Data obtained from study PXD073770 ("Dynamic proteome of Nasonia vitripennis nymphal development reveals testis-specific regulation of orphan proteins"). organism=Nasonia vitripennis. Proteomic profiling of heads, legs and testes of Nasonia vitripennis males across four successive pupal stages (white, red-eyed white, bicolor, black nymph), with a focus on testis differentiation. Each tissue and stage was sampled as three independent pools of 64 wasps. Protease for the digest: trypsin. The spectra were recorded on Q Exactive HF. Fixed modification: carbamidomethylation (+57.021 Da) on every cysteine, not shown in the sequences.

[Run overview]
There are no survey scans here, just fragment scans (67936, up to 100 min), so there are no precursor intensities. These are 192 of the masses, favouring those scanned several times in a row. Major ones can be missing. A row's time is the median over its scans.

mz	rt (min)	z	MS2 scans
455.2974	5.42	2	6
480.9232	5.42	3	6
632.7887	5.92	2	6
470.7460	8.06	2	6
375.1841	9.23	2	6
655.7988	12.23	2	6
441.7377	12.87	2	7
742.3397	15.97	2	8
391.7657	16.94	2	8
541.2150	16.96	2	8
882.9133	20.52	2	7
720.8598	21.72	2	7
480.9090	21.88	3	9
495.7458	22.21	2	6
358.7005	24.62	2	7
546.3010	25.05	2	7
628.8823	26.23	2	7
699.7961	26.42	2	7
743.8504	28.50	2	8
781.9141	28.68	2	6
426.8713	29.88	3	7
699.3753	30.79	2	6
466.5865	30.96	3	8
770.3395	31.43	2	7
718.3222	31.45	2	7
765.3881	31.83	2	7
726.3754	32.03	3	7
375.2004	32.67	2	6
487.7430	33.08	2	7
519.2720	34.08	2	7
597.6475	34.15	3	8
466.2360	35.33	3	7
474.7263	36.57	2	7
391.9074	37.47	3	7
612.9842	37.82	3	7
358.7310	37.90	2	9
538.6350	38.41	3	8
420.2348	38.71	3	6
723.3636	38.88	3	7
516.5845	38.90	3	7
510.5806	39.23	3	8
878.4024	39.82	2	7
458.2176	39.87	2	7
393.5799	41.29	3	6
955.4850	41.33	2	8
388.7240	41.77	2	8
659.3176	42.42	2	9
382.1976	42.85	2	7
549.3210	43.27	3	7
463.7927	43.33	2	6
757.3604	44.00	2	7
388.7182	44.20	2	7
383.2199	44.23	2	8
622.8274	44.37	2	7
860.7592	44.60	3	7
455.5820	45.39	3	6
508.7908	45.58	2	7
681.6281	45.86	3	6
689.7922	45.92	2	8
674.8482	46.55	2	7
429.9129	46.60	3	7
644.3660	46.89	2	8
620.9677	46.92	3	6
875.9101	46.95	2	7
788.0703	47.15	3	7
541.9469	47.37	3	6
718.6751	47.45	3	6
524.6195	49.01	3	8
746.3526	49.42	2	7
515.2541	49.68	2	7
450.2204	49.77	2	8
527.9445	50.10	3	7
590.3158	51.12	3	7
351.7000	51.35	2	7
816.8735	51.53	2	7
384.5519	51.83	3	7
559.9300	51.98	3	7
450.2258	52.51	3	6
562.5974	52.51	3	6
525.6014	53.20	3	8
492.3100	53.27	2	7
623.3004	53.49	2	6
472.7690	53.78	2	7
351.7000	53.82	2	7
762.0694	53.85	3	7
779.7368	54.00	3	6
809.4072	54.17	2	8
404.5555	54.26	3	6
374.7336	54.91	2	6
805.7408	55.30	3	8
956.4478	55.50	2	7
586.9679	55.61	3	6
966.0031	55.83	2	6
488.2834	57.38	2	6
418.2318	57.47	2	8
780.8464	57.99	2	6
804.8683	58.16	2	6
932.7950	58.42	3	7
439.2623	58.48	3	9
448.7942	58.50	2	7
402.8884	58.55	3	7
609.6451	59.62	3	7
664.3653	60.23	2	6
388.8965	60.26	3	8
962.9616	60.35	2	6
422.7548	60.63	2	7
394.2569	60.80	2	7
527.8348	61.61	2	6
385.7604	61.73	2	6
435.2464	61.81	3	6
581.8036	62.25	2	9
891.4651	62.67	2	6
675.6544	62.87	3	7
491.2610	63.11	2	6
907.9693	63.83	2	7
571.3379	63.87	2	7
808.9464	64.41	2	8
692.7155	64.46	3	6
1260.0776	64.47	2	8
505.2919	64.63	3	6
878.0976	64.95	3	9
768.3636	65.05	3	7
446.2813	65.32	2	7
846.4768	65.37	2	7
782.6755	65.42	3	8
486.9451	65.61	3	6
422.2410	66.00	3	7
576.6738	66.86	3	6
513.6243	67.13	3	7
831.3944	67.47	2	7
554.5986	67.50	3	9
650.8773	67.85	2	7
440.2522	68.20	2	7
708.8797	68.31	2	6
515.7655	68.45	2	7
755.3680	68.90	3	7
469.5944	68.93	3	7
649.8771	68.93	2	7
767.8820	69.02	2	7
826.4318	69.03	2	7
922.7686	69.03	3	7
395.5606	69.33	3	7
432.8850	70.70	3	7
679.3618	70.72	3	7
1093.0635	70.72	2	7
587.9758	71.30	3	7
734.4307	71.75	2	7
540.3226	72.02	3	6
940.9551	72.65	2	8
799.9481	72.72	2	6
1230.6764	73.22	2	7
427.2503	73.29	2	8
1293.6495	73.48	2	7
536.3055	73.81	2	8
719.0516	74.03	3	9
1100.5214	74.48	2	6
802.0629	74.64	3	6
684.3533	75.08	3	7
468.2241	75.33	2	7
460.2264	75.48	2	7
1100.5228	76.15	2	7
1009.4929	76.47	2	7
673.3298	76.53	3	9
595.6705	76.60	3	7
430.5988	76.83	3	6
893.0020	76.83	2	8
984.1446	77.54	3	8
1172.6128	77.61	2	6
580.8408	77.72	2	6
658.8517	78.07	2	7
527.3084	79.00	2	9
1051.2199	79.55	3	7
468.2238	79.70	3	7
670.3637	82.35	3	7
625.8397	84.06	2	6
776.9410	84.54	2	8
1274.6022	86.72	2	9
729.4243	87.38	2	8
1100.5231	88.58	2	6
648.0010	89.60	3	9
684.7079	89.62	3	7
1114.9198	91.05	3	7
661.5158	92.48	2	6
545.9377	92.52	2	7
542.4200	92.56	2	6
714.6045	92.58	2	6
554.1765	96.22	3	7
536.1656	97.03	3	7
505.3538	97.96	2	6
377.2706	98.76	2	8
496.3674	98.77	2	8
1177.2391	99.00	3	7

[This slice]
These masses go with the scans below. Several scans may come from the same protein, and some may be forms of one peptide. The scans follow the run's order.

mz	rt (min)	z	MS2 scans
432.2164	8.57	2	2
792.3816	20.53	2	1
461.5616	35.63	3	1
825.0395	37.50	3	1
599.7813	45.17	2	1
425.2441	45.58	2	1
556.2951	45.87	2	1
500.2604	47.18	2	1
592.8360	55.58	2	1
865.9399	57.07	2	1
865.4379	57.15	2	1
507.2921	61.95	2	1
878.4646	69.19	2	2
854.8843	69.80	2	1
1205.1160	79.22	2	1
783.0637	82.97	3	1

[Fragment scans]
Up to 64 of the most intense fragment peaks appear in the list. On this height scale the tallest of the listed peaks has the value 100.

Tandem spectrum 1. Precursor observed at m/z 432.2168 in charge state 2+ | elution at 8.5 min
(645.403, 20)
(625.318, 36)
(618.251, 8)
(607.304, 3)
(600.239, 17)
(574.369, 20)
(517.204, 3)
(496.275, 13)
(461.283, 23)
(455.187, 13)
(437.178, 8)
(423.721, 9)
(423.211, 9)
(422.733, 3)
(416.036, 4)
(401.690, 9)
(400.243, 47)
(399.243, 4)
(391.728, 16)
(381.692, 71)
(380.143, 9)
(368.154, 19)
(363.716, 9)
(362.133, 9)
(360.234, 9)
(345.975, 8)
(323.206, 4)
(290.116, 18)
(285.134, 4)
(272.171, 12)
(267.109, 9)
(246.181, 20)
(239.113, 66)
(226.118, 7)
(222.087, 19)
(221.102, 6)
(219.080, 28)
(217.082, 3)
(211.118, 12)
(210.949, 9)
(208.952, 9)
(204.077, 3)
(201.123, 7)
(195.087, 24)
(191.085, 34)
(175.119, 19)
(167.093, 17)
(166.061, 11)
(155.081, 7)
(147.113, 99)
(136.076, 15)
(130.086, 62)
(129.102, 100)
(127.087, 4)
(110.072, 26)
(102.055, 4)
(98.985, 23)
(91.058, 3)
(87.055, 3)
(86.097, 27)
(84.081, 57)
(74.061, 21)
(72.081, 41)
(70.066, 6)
Proposed peptide: THESYVK, probability 99%
Protein: Sarcosine dehydrogenase (A0A7M7H5V6)
What each peak is:
72.081: Imm-V
74.061: a1
84.081: Imm-K-NH3
102.055: Imm-E
110.072: Imm-H
129.102: y1-H2O
130.086: y1-NH3
136.076: Imm-Y
147.113: y1
211.118: a2
217.082: ES internal
221.102: b2-H2O
239.113: b2
246.181: y2
267.109: HE internal
362.133: ESY-H2O internal
368.154: b3
380.143: ESY internal
381.692: y6^2
423.211: p-H2O^2
437.178: b4-H2O
455.187: b4
496.275: y4
517.204: HESY internal
600.239: b5-H2O
607.304: y5-H2O
618.251: b5
625.318: y5

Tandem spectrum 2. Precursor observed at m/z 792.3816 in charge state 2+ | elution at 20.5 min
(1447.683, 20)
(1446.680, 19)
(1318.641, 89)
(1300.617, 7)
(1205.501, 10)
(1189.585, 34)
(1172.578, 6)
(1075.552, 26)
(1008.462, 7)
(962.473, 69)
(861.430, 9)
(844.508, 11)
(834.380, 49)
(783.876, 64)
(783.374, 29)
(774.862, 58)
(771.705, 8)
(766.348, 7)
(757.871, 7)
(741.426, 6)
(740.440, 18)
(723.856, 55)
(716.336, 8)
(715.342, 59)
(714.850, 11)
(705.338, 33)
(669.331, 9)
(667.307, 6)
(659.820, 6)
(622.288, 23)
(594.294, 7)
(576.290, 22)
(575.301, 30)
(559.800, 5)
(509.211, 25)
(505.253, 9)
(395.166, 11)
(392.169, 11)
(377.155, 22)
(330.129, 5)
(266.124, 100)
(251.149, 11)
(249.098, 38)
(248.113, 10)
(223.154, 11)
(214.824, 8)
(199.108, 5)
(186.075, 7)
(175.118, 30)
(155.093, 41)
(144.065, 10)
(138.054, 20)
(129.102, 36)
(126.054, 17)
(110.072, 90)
Proposed peptide: HQENIKEEALGCR, probability 99%
Protein: Sarcosine dehydrogenase (A0A7M7H5V6)
What each peak is:
110.072: Imm-H
175.118: y1
248.113: b2-H2O
249.098: b2-NH3
266.124: b2
330.129: EEA internal
377.155: b3-H2O
392.169: y3
395.166: b3
505.253: y4
509.211: b4
576.290: y5
594.294: a5
622.288: b5
659.820: y11^2
705.338: y6
714.850: y12-H2O^2
715.342: y12-NH3^2
723.856: y12^2
783.374: p-H2O^2
783.876: p-NH3^2
834.380: y7
861.430: b7-H2O
962.473: y8
1008.462: b8
1075.552: y9
1172.578: y10-NH3
1189.585: y10
1300.617: y11-H2O
1318.641: y11
1446.680: y12
1447.683: y12 iso1

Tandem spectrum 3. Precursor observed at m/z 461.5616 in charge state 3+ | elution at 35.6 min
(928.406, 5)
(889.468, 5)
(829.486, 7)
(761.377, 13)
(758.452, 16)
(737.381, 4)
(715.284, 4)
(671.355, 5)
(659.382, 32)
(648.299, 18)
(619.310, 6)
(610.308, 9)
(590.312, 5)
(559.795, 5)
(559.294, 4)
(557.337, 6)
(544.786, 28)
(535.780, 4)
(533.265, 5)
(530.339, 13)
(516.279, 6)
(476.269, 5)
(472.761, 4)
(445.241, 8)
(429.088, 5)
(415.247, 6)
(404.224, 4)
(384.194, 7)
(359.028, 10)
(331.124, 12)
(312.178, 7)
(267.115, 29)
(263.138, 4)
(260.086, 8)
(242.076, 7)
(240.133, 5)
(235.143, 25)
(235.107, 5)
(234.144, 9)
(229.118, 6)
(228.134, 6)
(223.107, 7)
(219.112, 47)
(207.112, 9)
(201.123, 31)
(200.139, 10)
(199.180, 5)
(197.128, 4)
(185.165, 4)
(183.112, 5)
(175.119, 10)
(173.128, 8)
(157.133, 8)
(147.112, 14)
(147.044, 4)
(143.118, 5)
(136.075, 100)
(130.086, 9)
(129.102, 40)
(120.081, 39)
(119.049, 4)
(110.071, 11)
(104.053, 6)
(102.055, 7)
Proposed peptide: YMGSDAVENLRK, probability 99%
Protein: Sarcosine dehydrogenase (A0A7M7H5V6)
What each peak is:
102.055: Imm-E
104.053: Imm-M
129.102: y1-H2O
130.086: y1-NH3
136.075: Imm-Y
147.112: y1
200.139: y3-NH3^2
242.076: GSD-H2O internal
260.086: GSD internal
267.115: a2
331.124: GSDA internal
415.247: y7^2
472.761: y8^2
516.279: y9^2
530.339: y4
535.780: y10-H2O^2
544.786: y10^2
610.308: y11^2
659.382: y5
758.452: y6
829.486: y7
Apparently also in the isolation window: YVVEKLDEATGR, 3+, precursor 460.58. Ions: y1 175.119, b2 263.138, y4 404.224, y5 533.265, y7 761.377, y8 889.468

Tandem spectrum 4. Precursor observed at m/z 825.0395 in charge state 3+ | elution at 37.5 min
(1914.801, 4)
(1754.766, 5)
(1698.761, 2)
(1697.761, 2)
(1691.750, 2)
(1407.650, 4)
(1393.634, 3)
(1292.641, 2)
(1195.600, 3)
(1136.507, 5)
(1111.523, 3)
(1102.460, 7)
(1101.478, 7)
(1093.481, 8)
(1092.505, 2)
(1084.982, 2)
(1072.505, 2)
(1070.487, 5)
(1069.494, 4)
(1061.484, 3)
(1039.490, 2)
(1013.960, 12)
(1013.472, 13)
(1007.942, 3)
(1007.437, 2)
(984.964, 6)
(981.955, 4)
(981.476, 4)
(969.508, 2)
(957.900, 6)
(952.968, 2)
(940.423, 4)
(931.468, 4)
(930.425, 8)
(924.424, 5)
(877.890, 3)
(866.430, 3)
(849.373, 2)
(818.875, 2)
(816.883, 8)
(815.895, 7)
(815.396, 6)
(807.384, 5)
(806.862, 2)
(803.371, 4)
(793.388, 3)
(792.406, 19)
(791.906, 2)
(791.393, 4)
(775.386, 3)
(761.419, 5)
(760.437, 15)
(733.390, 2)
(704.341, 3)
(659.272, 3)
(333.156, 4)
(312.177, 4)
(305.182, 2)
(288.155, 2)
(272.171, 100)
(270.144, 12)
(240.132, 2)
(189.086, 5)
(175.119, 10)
Proposed peptide: STVCGPESFTPDHKPIM(ox)GEDPR, probability 90%
Protein: Sarcosine dehydrogenase (A0A7M7H5V6)
What each peak is:
175.119: y1
189.086: b2
270.144: b3-H2O
272.171: y2
288.155: b3
659.272: PIM(ox)GED internal
704.341: y12^2
866.430: y8-CH4SO
930.425: y8
981.476: y18-CH4SO^2
984.964: y17^2
1013.472: y18^2
1061.484: y19-CH4SO^2
1084.982: y19-NH3^2
1093.481: y19^2
1101.478: b20^2
1195.600: y10
1407.650: y12

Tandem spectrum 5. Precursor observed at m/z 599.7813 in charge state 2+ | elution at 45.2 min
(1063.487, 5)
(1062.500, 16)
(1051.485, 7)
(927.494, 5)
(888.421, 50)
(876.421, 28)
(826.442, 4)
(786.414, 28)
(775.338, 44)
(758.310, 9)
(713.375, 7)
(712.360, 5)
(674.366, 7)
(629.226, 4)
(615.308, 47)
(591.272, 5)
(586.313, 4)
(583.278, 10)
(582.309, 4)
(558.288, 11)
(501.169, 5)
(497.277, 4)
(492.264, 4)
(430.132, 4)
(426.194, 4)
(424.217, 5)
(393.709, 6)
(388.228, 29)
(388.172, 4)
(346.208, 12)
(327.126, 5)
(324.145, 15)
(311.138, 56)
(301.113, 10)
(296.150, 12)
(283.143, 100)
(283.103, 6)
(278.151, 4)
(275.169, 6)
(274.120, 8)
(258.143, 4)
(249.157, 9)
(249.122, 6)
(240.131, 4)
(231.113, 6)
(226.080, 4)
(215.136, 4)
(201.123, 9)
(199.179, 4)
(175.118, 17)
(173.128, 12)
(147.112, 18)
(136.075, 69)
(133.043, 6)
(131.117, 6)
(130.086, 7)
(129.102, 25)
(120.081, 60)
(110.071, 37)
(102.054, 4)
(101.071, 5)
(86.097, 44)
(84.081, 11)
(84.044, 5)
Proposed peptide: FYLCGPDAQK, probability 99%
Protein: Sarcosine dehydrogenase (A0A7M7H5V6)
What each peak is:
84.044: Imm-Q-NH3
84.081: Imm-K-NH3
86.097: Imm-L/I
101.071: Imm-Q
120.081: Imm-F
129.102: y1-H2O
130.086: y1-NH3
133.043: Imm-C(cam)
136.075: Imm-Y
147.112: y1
258.143: y2-NH3
274.120: LC internal
275.169: y2
283.143: a2
311.138: b2
346.208: y3
388.172: y7^2
558.288: y5
591.272: p-NH3^2
615.308: y6
758.310: y7-NH3
775.338: y7
888.421: y8
1051.485: y9

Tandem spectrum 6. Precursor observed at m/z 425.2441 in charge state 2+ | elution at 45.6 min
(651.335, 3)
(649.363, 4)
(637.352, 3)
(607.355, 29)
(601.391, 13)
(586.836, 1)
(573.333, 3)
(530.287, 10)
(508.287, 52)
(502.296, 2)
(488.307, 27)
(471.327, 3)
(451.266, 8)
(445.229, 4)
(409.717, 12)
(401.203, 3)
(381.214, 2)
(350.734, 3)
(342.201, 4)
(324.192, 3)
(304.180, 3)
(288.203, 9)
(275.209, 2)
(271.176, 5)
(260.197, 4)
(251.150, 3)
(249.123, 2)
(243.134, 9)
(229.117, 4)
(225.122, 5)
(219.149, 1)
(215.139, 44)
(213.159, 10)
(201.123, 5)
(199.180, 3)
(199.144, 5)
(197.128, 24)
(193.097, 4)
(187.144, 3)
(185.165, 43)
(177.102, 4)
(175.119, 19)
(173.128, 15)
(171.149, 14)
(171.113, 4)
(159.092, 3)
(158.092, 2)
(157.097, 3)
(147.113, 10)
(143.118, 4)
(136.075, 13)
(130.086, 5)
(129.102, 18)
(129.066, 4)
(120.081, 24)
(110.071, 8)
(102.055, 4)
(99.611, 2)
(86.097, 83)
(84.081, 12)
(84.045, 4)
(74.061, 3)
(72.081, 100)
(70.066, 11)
Proposed peptide: EIVGYLR, probability 99%
Protein: Sarcosine dehydrogenase (A0A7M7H5V6)
What each peak is:
72.081: Imm-V
84.045: Imm-E-H2O
86.097: Imm-L/I
102.055: a1
129.102: VG-CO internal
136.075: Imm-Y
157.097: VG internal
158.092: y1-NH3
175.119: y1
185.165: IV-CO internal
213.159: IV internal
215.139: a2
225.122: b2-H2O
243.134: b2
271.176: y2-NH3
288.203: y2
304.180: y5^2
324.192: b3-H2O
342.201: b3
381.214: b4-H2O
451.266: y3
508.287: y4
607.355: y5

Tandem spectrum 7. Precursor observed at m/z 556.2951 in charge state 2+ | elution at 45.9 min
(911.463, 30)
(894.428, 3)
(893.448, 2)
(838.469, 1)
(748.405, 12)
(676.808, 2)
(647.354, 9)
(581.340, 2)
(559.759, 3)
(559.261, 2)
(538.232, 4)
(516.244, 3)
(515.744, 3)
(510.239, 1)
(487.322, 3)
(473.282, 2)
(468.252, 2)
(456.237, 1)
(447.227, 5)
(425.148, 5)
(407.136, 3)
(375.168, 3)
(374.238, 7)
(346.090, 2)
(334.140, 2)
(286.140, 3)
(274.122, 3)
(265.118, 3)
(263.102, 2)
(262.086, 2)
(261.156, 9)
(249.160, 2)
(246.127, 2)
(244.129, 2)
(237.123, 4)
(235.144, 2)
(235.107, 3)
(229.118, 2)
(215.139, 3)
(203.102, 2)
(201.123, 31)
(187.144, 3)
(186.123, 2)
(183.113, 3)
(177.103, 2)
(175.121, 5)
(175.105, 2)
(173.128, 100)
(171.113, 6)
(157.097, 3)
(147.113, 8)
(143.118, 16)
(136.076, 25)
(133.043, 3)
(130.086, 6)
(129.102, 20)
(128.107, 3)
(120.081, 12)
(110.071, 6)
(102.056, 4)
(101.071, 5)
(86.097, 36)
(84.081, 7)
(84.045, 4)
Proposed peptide: TVYTCILNK, probability 99%
Protein: Sarcosine dehydrogenase (A0A7M7H5V6)
What each peak is:
84.081: Imm-K-NH3
86.097: Imm-L/I
129.102: y1-H2O
130.086: y1-NH3
133.043: Imm-C(cam)
136.076: Imm-Y
147.113: y1
173.128: a2
183.113: b2-H2O
201.123: b2
237.123: YT-CO internal
244.129: y2-NH3
246.127: CI-CO internal
261.156: y2
262.086: TC internal
265.118: YT internal
274.122: CI internal
374.238: y3
375.168: TCI internal
407.136: YTC-H2O internal
425.148: YTC internal
447.227: b4-H2O
456.237: y7^2
487.322: y4
538.232: YTCI internal
647.354: y5
748.405: y6
893.448: y7-H2O
894.428: y7-NH3
911.463: y7

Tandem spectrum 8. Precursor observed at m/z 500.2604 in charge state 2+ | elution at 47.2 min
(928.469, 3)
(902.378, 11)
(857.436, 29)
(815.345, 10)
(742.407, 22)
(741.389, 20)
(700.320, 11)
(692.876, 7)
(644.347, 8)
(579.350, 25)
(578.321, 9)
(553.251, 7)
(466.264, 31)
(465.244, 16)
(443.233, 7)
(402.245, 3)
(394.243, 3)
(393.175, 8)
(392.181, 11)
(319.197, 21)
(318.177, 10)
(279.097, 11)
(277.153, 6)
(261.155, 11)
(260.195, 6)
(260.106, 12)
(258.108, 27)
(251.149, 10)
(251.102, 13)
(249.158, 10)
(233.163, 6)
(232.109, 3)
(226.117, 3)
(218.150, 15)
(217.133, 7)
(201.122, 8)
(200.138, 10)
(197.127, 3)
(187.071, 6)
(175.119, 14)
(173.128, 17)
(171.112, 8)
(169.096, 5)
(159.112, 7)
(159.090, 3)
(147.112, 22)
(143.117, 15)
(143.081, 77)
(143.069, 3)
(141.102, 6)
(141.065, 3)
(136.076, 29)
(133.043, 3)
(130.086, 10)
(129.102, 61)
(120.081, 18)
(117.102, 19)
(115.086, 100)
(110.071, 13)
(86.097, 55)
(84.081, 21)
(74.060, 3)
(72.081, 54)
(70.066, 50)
Proposed peptide: AADYIFTAK, probability 99%
Protein: Sarcosine dehydrogenase (A0A7M7H5V6)
What each peak is:
74.060: Imm-T
84.081: Imm-K-NH3
86.097: Imm-L/I
115.086: a2
120.081: Imm-F
129.102: y1-H2O
130.086: y1-NH3
136.076: Imm-Y
143.081: b2
147.112: y1
187.071: AD internal
200.138: y2-H2O
201.122: y2-NH3
218.150: y2
249.158: YI-CO internal
251.102: DY-CO internal
258.108: b3
277.153: YI internal
279.097: DY internal
319.197: y3
392.181: DYI internal
466.264: y4
579.350: y5
742.407: y6
857.436: y7
928.469: y8

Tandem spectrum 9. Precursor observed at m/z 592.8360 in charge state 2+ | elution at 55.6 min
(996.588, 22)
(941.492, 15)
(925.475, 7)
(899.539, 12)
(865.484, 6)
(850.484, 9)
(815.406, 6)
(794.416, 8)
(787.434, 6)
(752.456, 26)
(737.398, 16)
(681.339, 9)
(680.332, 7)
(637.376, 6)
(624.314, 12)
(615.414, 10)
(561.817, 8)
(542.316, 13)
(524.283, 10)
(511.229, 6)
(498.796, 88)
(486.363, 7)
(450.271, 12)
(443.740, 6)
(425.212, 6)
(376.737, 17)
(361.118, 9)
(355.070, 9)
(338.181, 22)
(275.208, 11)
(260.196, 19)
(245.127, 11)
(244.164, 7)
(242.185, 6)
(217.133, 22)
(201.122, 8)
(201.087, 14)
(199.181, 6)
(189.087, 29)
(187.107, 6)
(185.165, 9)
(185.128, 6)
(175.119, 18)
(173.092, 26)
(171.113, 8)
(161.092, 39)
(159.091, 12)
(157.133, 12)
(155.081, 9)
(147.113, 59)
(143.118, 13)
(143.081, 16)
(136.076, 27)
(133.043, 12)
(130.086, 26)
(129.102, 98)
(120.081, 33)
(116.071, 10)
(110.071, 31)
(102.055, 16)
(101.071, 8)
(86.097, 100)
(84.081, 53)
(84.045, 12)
Proposed peptide: TSPFHELLLK, probability 99%
Protein: Sarcosine dehydrogenase (A0A7M7H5V6)
What each peak is:
84.045: Imm-E-H2O
84.081: Imm-K-NH3
86.097: Imm-L/I
102.055: Imm-E
110.071: Imm-H
120.081: Imm-F
129.102: y1-H2O
130.086: y1-NH3
147.113: y1
161.092: a2
189.087: b2
217.133: PF-CO internal
242.185: y2-H2O
245.127: PF internal
260.196: y2
376.737: y6^2
450.271: y7^2
486.363: y4
498.796: y8^2
511.229: PFHE internal
542.316: y9^2
615.414: y5
624.314: PFHEL internal
737.398: PFHELL internal
899.539: y7
925.475: b8
996.588: y8

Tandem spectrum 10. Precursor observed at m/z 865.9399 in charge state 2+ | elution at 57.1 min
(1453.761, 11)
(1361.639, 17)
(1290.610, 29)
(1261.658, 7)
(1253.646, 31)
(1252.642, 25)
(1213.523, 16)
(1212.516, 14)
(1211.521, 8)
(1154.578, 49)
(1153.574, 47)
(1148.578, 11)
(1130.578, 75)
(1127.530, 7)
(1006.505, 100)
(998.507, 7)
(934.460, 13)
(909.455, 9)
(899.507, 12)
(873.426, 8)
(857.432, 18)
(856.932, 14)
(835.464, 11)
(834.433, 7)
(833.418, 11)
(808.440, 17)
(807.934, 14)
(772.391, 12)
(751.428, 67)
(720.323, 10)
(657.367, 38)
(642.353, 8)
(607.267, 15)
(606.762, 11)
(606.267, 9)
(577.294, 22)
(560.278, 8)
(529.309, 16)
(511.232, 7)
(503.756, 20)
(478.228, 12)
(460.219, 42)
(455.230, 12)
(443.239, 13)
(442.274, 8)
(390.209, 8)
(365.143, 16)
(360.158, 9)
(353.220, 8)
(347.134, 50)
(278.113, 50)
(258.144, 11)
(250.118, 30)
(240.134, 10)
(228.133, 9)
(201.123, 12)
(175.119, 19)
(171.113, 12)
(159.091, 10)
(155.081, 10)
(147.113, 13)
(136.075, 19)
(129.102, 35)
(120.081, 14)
Proposed peptide: NYSIVFPHDQPLSGR as its M+1 isotope, probability 99%
Protein: Sarcosine dehydrogenase (A0A7M7H5V6)
What each peak is:
120.081: Imm-F
136.075: Imm-Y
175.119: y1
201.123: SI internal
240.134: LSG-H2O internal
250.118: a2
258.144: LSG internal
278.113: b2
347.134: b3-H2O
365.143: b3
455.230: y8^2
460.219: b4-H2O
478.228: b4
503.756: y9^2
529.309: y5
577.294: b5
657.367: y6
772.391: y7
909.455: y8
1006.505: y9
1153.574: y10
1154.578: y10 iso1
1252.642: y11
1253.646: y11 iso1

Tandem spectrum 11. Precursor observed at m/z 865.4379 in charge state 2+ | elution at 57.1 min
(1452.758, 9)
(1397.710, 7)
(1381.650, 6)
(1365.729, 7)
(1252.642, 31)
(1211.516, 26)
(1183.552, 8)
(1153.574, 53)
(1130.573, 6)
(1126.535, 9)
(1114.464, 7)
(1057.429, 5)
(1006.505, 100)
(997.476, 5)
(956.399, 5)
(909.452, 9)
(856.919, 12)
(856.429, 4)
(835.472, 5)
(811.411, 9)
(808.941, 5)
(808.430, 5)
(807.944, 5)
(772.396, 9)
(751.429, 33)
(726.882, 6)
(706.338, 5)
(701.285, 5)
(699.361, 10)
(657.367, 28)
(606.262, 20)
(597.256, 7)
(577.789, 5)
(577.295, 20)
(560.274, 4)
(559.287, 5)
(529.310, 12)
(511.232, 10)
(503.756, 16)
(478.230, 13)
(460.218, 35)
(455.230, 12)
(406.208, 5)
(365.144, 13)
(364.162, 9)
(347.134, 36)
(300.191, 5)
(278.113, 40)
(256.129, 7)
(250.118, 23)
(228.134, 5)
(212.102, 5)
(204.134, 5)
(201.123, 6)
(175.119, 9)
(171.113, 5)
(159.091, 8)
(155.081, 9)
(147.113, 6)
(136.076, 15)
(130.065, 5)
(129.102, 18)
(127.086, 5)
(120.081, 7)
Proposed peptide: NYSIVFPHDQPLSGR, probability 99%
Protein: Sarcosine dehydrogenase (A0A7M7H5V6)
What each peak is:
120.081: Imm-F
136.076: Imm-Y
175.119: y1
201.123: SI internal
250.118: a2
278.113: b2
300.191: SIV internal
347.134: b3-H2O
365.144: b3
455.230: y8^2
460.218: b4-H2O
478.230: b4
503.756: y9^2
529.310: y5
559.287: b5-H2O
560.274: b5-NH3
577.295: b5
657.367: y6
726.882: y13^2
772.396: y7
856.429: p-H2O^2
856.919: p-NH3^2
909.452: y8
1006.505: y9
1153.574: y10
1183.552: b10-H2O
1252.642: y11
1365.729: y12
1452.758: y13
Apparently also in the isolation window: KYGGPPPNWEGPTPGTGCEVFCGK, 3+, precursor 864.72. Ions: y1 147.113, y2 204.134, y3 364.162, b4 406.208, y4 511.232, b8 811.411, y8 956.399, y10 1114.464, b10 1126.535, y11 1211.516, b13 1381.650

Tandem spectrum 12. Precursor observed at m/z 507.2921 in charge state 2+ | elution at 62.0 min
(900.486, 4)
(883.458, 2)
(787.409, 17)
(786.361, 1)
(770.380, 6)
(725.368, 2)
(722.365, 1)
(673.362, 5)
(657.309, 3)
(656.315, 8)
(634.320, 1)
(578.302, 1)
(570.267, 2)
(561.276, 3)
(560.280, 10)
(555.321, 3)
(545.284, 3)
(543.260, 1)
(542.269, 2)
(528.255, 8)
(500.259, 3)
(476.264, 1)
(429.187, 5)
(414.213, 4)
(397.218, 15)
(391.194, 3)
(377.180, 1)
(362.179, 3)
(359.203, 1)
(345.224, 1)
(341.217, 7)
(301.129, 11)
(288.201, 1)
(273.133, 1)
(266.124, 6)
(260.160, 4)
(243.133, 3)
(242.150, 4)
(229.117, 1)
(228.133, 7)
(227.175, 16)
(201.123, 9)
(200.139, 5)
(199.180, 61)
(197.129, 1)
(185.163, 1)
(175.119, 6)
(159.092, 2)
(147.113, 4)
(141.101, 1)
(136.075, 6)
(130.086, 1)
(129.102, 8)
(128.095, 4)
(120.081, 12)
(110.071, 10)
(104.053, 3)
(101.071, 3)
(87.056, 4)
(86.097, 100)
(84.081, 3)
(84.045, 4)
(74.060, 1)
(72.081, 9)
Proposed peptide: LLNIYHQL, probability 99%
Protein: Sarcosine dehydrogenase (A0A7M7H5V6)
What each peak is:
84.045: Imm-Q-NH3
86.097: Imm-L/I
87.056: Imm-N
101.071: Imm-Q
110.071: Imm-H
136.075: Imm-Y
199.180: a2
200.139: LN-CO internal
227.175: b2
228.133: LN internal
242.150: y2-H2O
243.133: y2-NH3
260.160: y2
266.124: HQ internal
273.133: YH-CO internal
301.129: YH internal
341.217: b3
391.194: NIY internal
397.218: y3
414.213: IYH internal
429.187: YHQ internal
528.255: NIYH internal
542.269: y4-H2O
543.260: y4-NH3
560.280: y4
673.362: y5
770.380: y6-NH3
787.409: y6
883.458: y7-NH3
900.486: y7

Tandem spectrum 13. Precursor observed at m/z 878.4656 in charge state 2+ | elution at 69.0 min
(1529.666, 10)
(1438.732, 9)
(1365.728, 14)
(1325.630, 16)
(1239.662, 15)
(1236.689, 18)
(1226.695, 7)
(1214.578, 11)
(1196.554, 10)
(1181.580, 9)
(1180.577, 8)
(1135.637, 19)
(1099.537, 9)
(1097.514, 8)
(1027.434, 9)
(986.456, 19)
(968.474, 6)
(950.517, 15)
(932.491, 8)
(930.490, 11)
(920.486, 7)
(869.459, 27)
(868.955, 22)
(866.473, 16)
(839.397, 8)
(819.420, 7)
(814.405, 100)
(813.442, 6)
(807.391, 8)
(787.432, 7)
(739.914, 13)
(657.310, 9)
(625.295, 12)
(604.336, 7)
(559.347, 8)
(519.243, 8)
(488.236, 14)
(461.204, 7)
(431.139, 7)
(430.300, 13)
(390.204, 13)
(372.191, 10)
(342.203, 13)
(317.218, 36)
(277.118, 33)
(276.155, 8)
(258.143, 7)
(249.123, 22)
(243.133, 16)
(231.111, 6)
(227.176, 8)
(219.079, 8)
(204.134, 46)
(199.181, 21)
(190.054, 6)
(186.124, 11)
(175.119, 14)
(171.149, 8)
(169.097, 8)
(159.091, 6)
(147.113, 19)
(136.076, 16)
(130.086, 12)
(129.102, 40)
Proposed peptide: EFLETGKYEVEILGK as its M+1 isotope, probability 99%
Protein: Sarcosine dehydrogenase (A0A7M7H5V6)
What each peak is:
129.102: y1-H2O
130.086: y1-NH3
136.076: Imm-Y
147.113: y1
186.124: y2-H2O
199.181: IL-CO internal
204.134: y2
227.176: IL internal
243.133: LE internal
249.123: a2
277.118: b2
317.218: y3
342.203: VEI internal
372.191: b3-H2O
390.204: b3
430.300: y4
519.243: b4
559.347: y5
739.914: y13^2
813.442: y14^2
868.955: p-H2O^2
869.459: p-NH3^2
950.517: y8
968.474: b8
1097.514: b9
1135.637: y10
1236.689: y11
1325.630: b11
1365.728: y12

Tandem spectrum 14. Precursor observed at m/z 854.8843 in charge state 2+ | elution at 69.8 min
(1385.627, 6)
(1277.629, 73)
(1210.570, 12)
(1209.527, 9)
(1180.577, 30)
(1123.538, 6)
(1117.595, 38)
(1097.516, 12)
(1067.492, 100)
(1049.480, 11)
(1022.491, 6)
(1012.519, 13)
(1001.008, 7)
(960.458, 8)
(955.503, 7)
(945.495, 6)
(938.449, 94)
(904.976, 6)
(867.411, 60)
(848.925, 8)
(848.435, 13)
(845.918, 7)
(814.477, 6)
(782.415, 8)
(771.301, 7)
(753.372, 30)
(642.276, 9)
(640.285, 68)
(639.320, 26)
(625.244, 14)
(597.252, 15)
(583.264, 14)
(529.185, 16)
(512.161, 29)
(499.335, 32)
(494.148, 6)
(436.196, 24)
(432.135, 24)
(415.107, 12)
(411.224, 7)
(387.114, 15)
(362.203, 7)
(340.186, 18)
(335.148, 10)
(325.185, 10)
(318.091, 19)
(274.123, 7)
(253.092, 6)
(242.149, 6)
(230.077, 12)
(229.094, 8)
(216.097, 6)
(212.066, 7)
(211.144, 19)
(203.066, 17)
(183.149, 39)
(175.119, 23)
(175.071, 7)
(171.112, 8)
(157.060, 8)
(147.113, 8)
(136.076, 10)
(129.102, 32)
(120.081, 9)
Proposed peptide: SDDNPIEANLGFTCR, probability 99%
Protein: Sarcosine dehydrogenase (A0A7M7H5V6)
What each peak is:
120.081: Imm-F
171.112: LG internal
175.071: a2
175.119: y1
183.149: PI-CO internal
203.066: b2
211.144: PI internal
230.077: DN internal
318.091: b3
325.185: NPI internal
335.148: y2
340.186: PIE internal
411.224: PIEA internal
415.107: b4-NH3
432.135: b4
436.196: y3
512.161: b5-NH3
529.185: b5
583.264: y4
625.244: b6-NH3
639.320: y11^2
640.285: y5
642.276: b6
753.372: y6
867.411: y7
938.449: y8
1049.480: y9-H2O
1067.492: y9
1180.577: y10
1277.629: y11

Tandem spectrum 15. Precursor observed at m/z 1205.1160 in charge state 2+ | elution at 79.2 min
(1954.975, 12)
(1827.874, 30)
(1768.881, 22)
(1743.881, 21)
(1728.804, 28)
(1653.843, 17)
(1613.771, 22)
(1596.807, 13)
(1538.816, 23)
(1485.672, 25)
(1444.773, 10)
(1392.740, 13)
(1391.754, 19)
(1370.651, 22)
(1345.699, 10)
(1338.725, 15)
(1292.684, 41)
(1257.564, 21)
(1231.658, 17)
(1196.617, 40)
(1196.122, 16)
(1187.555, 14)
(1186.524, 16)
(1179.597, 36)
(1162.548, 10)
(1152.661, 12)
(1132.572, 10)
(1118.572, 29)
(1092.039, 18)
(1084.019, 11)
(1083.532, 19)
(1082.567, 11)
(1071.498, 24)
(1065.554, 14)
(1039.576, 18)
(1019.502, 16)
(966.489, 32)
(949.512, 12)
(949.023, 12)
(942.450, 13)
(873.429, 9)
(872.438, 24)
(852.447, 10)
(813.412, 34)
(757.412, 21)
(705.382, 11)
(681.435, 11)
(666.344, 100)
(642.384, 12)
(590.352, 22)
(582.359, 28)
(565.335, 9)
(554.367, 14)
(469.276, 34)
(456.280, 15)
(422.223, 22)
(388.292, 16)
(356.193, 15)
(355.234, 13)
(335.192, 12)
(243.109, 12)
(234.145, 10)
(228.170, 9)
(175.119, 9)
Proposed peptide: ILQNIVDKDLADEEFPFSTSK, probability 99%
Protein: Sarcosine dehydrogenase (A0A7M7H5V6)
What each peak is:
234.145: y2
243.109: QN internal
335.192: y3
355.234: b3
356.193: LQN internal
422.223: y4
456.280: IVDK internal
469.276: b4
554.367: a5
565.335: b5-NH3
582.359: b5
666.344: y6
681.435: b6
813.412: y7
872.438: b15^2
942.450: y8
1039.576: b9
1071.498: y9
1152.661: b10
1186.524: y10
1257.564: y11
1338.725: b12
1370.651: y12
1485.672: y13
1596.807: b14
1613.771: y14
1728.804: y15
1743.881: b15
1827.874: y16

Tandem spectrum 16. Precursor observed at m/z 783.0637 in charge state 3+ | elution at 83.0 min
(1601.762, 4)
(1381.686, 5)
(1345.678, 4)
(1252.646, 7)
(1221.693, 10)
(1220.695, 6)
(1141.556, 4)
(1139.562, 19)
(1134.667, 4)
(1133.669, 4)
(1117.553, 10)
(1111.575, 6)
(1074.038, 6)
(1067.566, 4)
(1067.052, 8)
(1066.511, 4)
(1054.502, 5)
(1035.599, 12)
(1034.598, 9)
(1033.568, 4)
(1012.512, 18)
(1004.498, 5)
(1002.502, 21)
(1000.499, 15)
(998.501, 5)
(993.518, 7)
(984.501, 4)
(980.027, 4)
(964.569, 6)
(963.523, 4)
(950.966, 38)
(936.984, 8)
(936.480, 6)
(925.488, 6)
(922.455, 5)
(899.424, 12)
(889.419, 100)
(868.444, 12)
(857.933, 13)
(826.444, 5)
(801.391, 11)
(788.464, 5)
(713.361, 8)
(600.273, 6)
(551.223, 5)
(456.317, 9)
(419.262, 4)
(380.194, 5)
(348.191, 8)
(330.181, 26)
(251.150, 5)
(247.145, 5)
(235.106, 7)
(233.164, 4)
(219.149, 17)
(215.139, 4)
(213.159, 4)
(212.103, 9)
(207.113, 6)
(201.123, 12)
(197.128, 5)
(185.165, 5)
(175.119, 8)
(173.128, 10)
Proposed peptide: ISFVGELGYELHIPLQSCER, probability 99%
Protein: Sarcosine dehydrogenase (A0A7M7H5V6)
What each peak is:
173.128: a2
175.119: y1
201.123: b2
207.113: SF-CO internal
219.149: FV-CO internal
235.106: SF internal
247.145: FV internal
251.150: LH internal
330.181: b3-H2O
348.191: b3
380.194: ELH internal
551.223: y4
801.391: y13^2
857.933: y14^2
889.419: y7
922.455: y15^2
950.966: y16^2
984.501: y8-H2O
1000.499: y17^2
1002.502: y8
1074.038: y18^2
1117.553: y19^2
1139.562: y9
1252.646: y10
1345.678: b12
1381.686: y11
1601.762: y13

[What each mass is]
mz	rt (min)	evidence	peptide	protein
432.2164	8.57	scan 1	THESYVK	Sarcosine dehydrogenase (A0A7M7H5V6)
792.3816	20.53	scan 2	HQENIKEEALGCR	Sarcosine dehydrogenase (A0A7M7H5V6)
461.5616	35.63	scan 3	YMGSDAVENLRK	Sarcosine dehydrogenase (A0A7M7H5V6)
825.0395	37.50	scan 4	STVCGPESFTPDHKPIM(ox)GEDPR	Sarcosine dehydrogenase (A0A7M7H5V6)
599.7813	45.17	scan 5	FYLCGPDAQK	Sarcosine dehydrogenase (A0A7M7H5V6)
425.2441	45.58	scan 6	EIVGYLR	Sarcosine dehydrogenase (A0A7M7H5V6)
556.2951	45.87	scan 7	TVYTCILNK	Sarcosine dehydrogenase (A0A7M7H5V6)
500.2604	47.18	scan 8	AADYIFTAK	Sarcosine dehydrogenase (A0A7M7H5V6)
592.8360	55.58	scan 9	TSPFHELLLK	Sarcosine dehydrogenase (A0A7M7H5V6)
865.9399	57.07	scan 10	NYSIVFPHDQPLSGR as its M+1 isotope	Sarcosine dehydrogenase (A0A7M7H5V6)
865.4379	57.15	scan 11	NYSIVFPHDQPLSGR	Sarcosine dehydrogenase (A0A7M7H5V6)
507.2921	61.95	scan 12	LLNIYHQL	Sarcosine dehydrogenase (A0A7M7H5V6)
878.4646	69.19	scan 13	EFLETGKYEVEILGK as its M+1 isotope	Sarcosine dehydrogenase (A0A7M7H5V6)
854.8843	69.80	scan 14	SDDNPIEANLGFTCR	Sarcosine dehydrogenase (A0A7M7H5V6)
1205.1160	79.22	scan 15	ILQNIVDKDLADEEFPFSTSK	Sarcosine dehydrogenase (A0A7M7H5V6)
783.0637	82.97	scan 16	ISFVGELGYELHIPLQSCER	Sarcosine dehydrogenase (A0A7M7H5V6)

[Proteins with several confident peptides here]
- Scans 1, 2, 3, 4, 5, 6, 7, 8, 9, 10, 11, 12, 13, 14, 15 and 16: 15 peptides of Sarcosine dehydrogenase (A0A7M7H5V6). These scans cover residues 399-420, 481-502, 506-515, 574-586, 600-618, 626-634, 713-733, 747-766, 806-820, 825-836, 865-871, 899-913 and 932-939 of its 939 residues.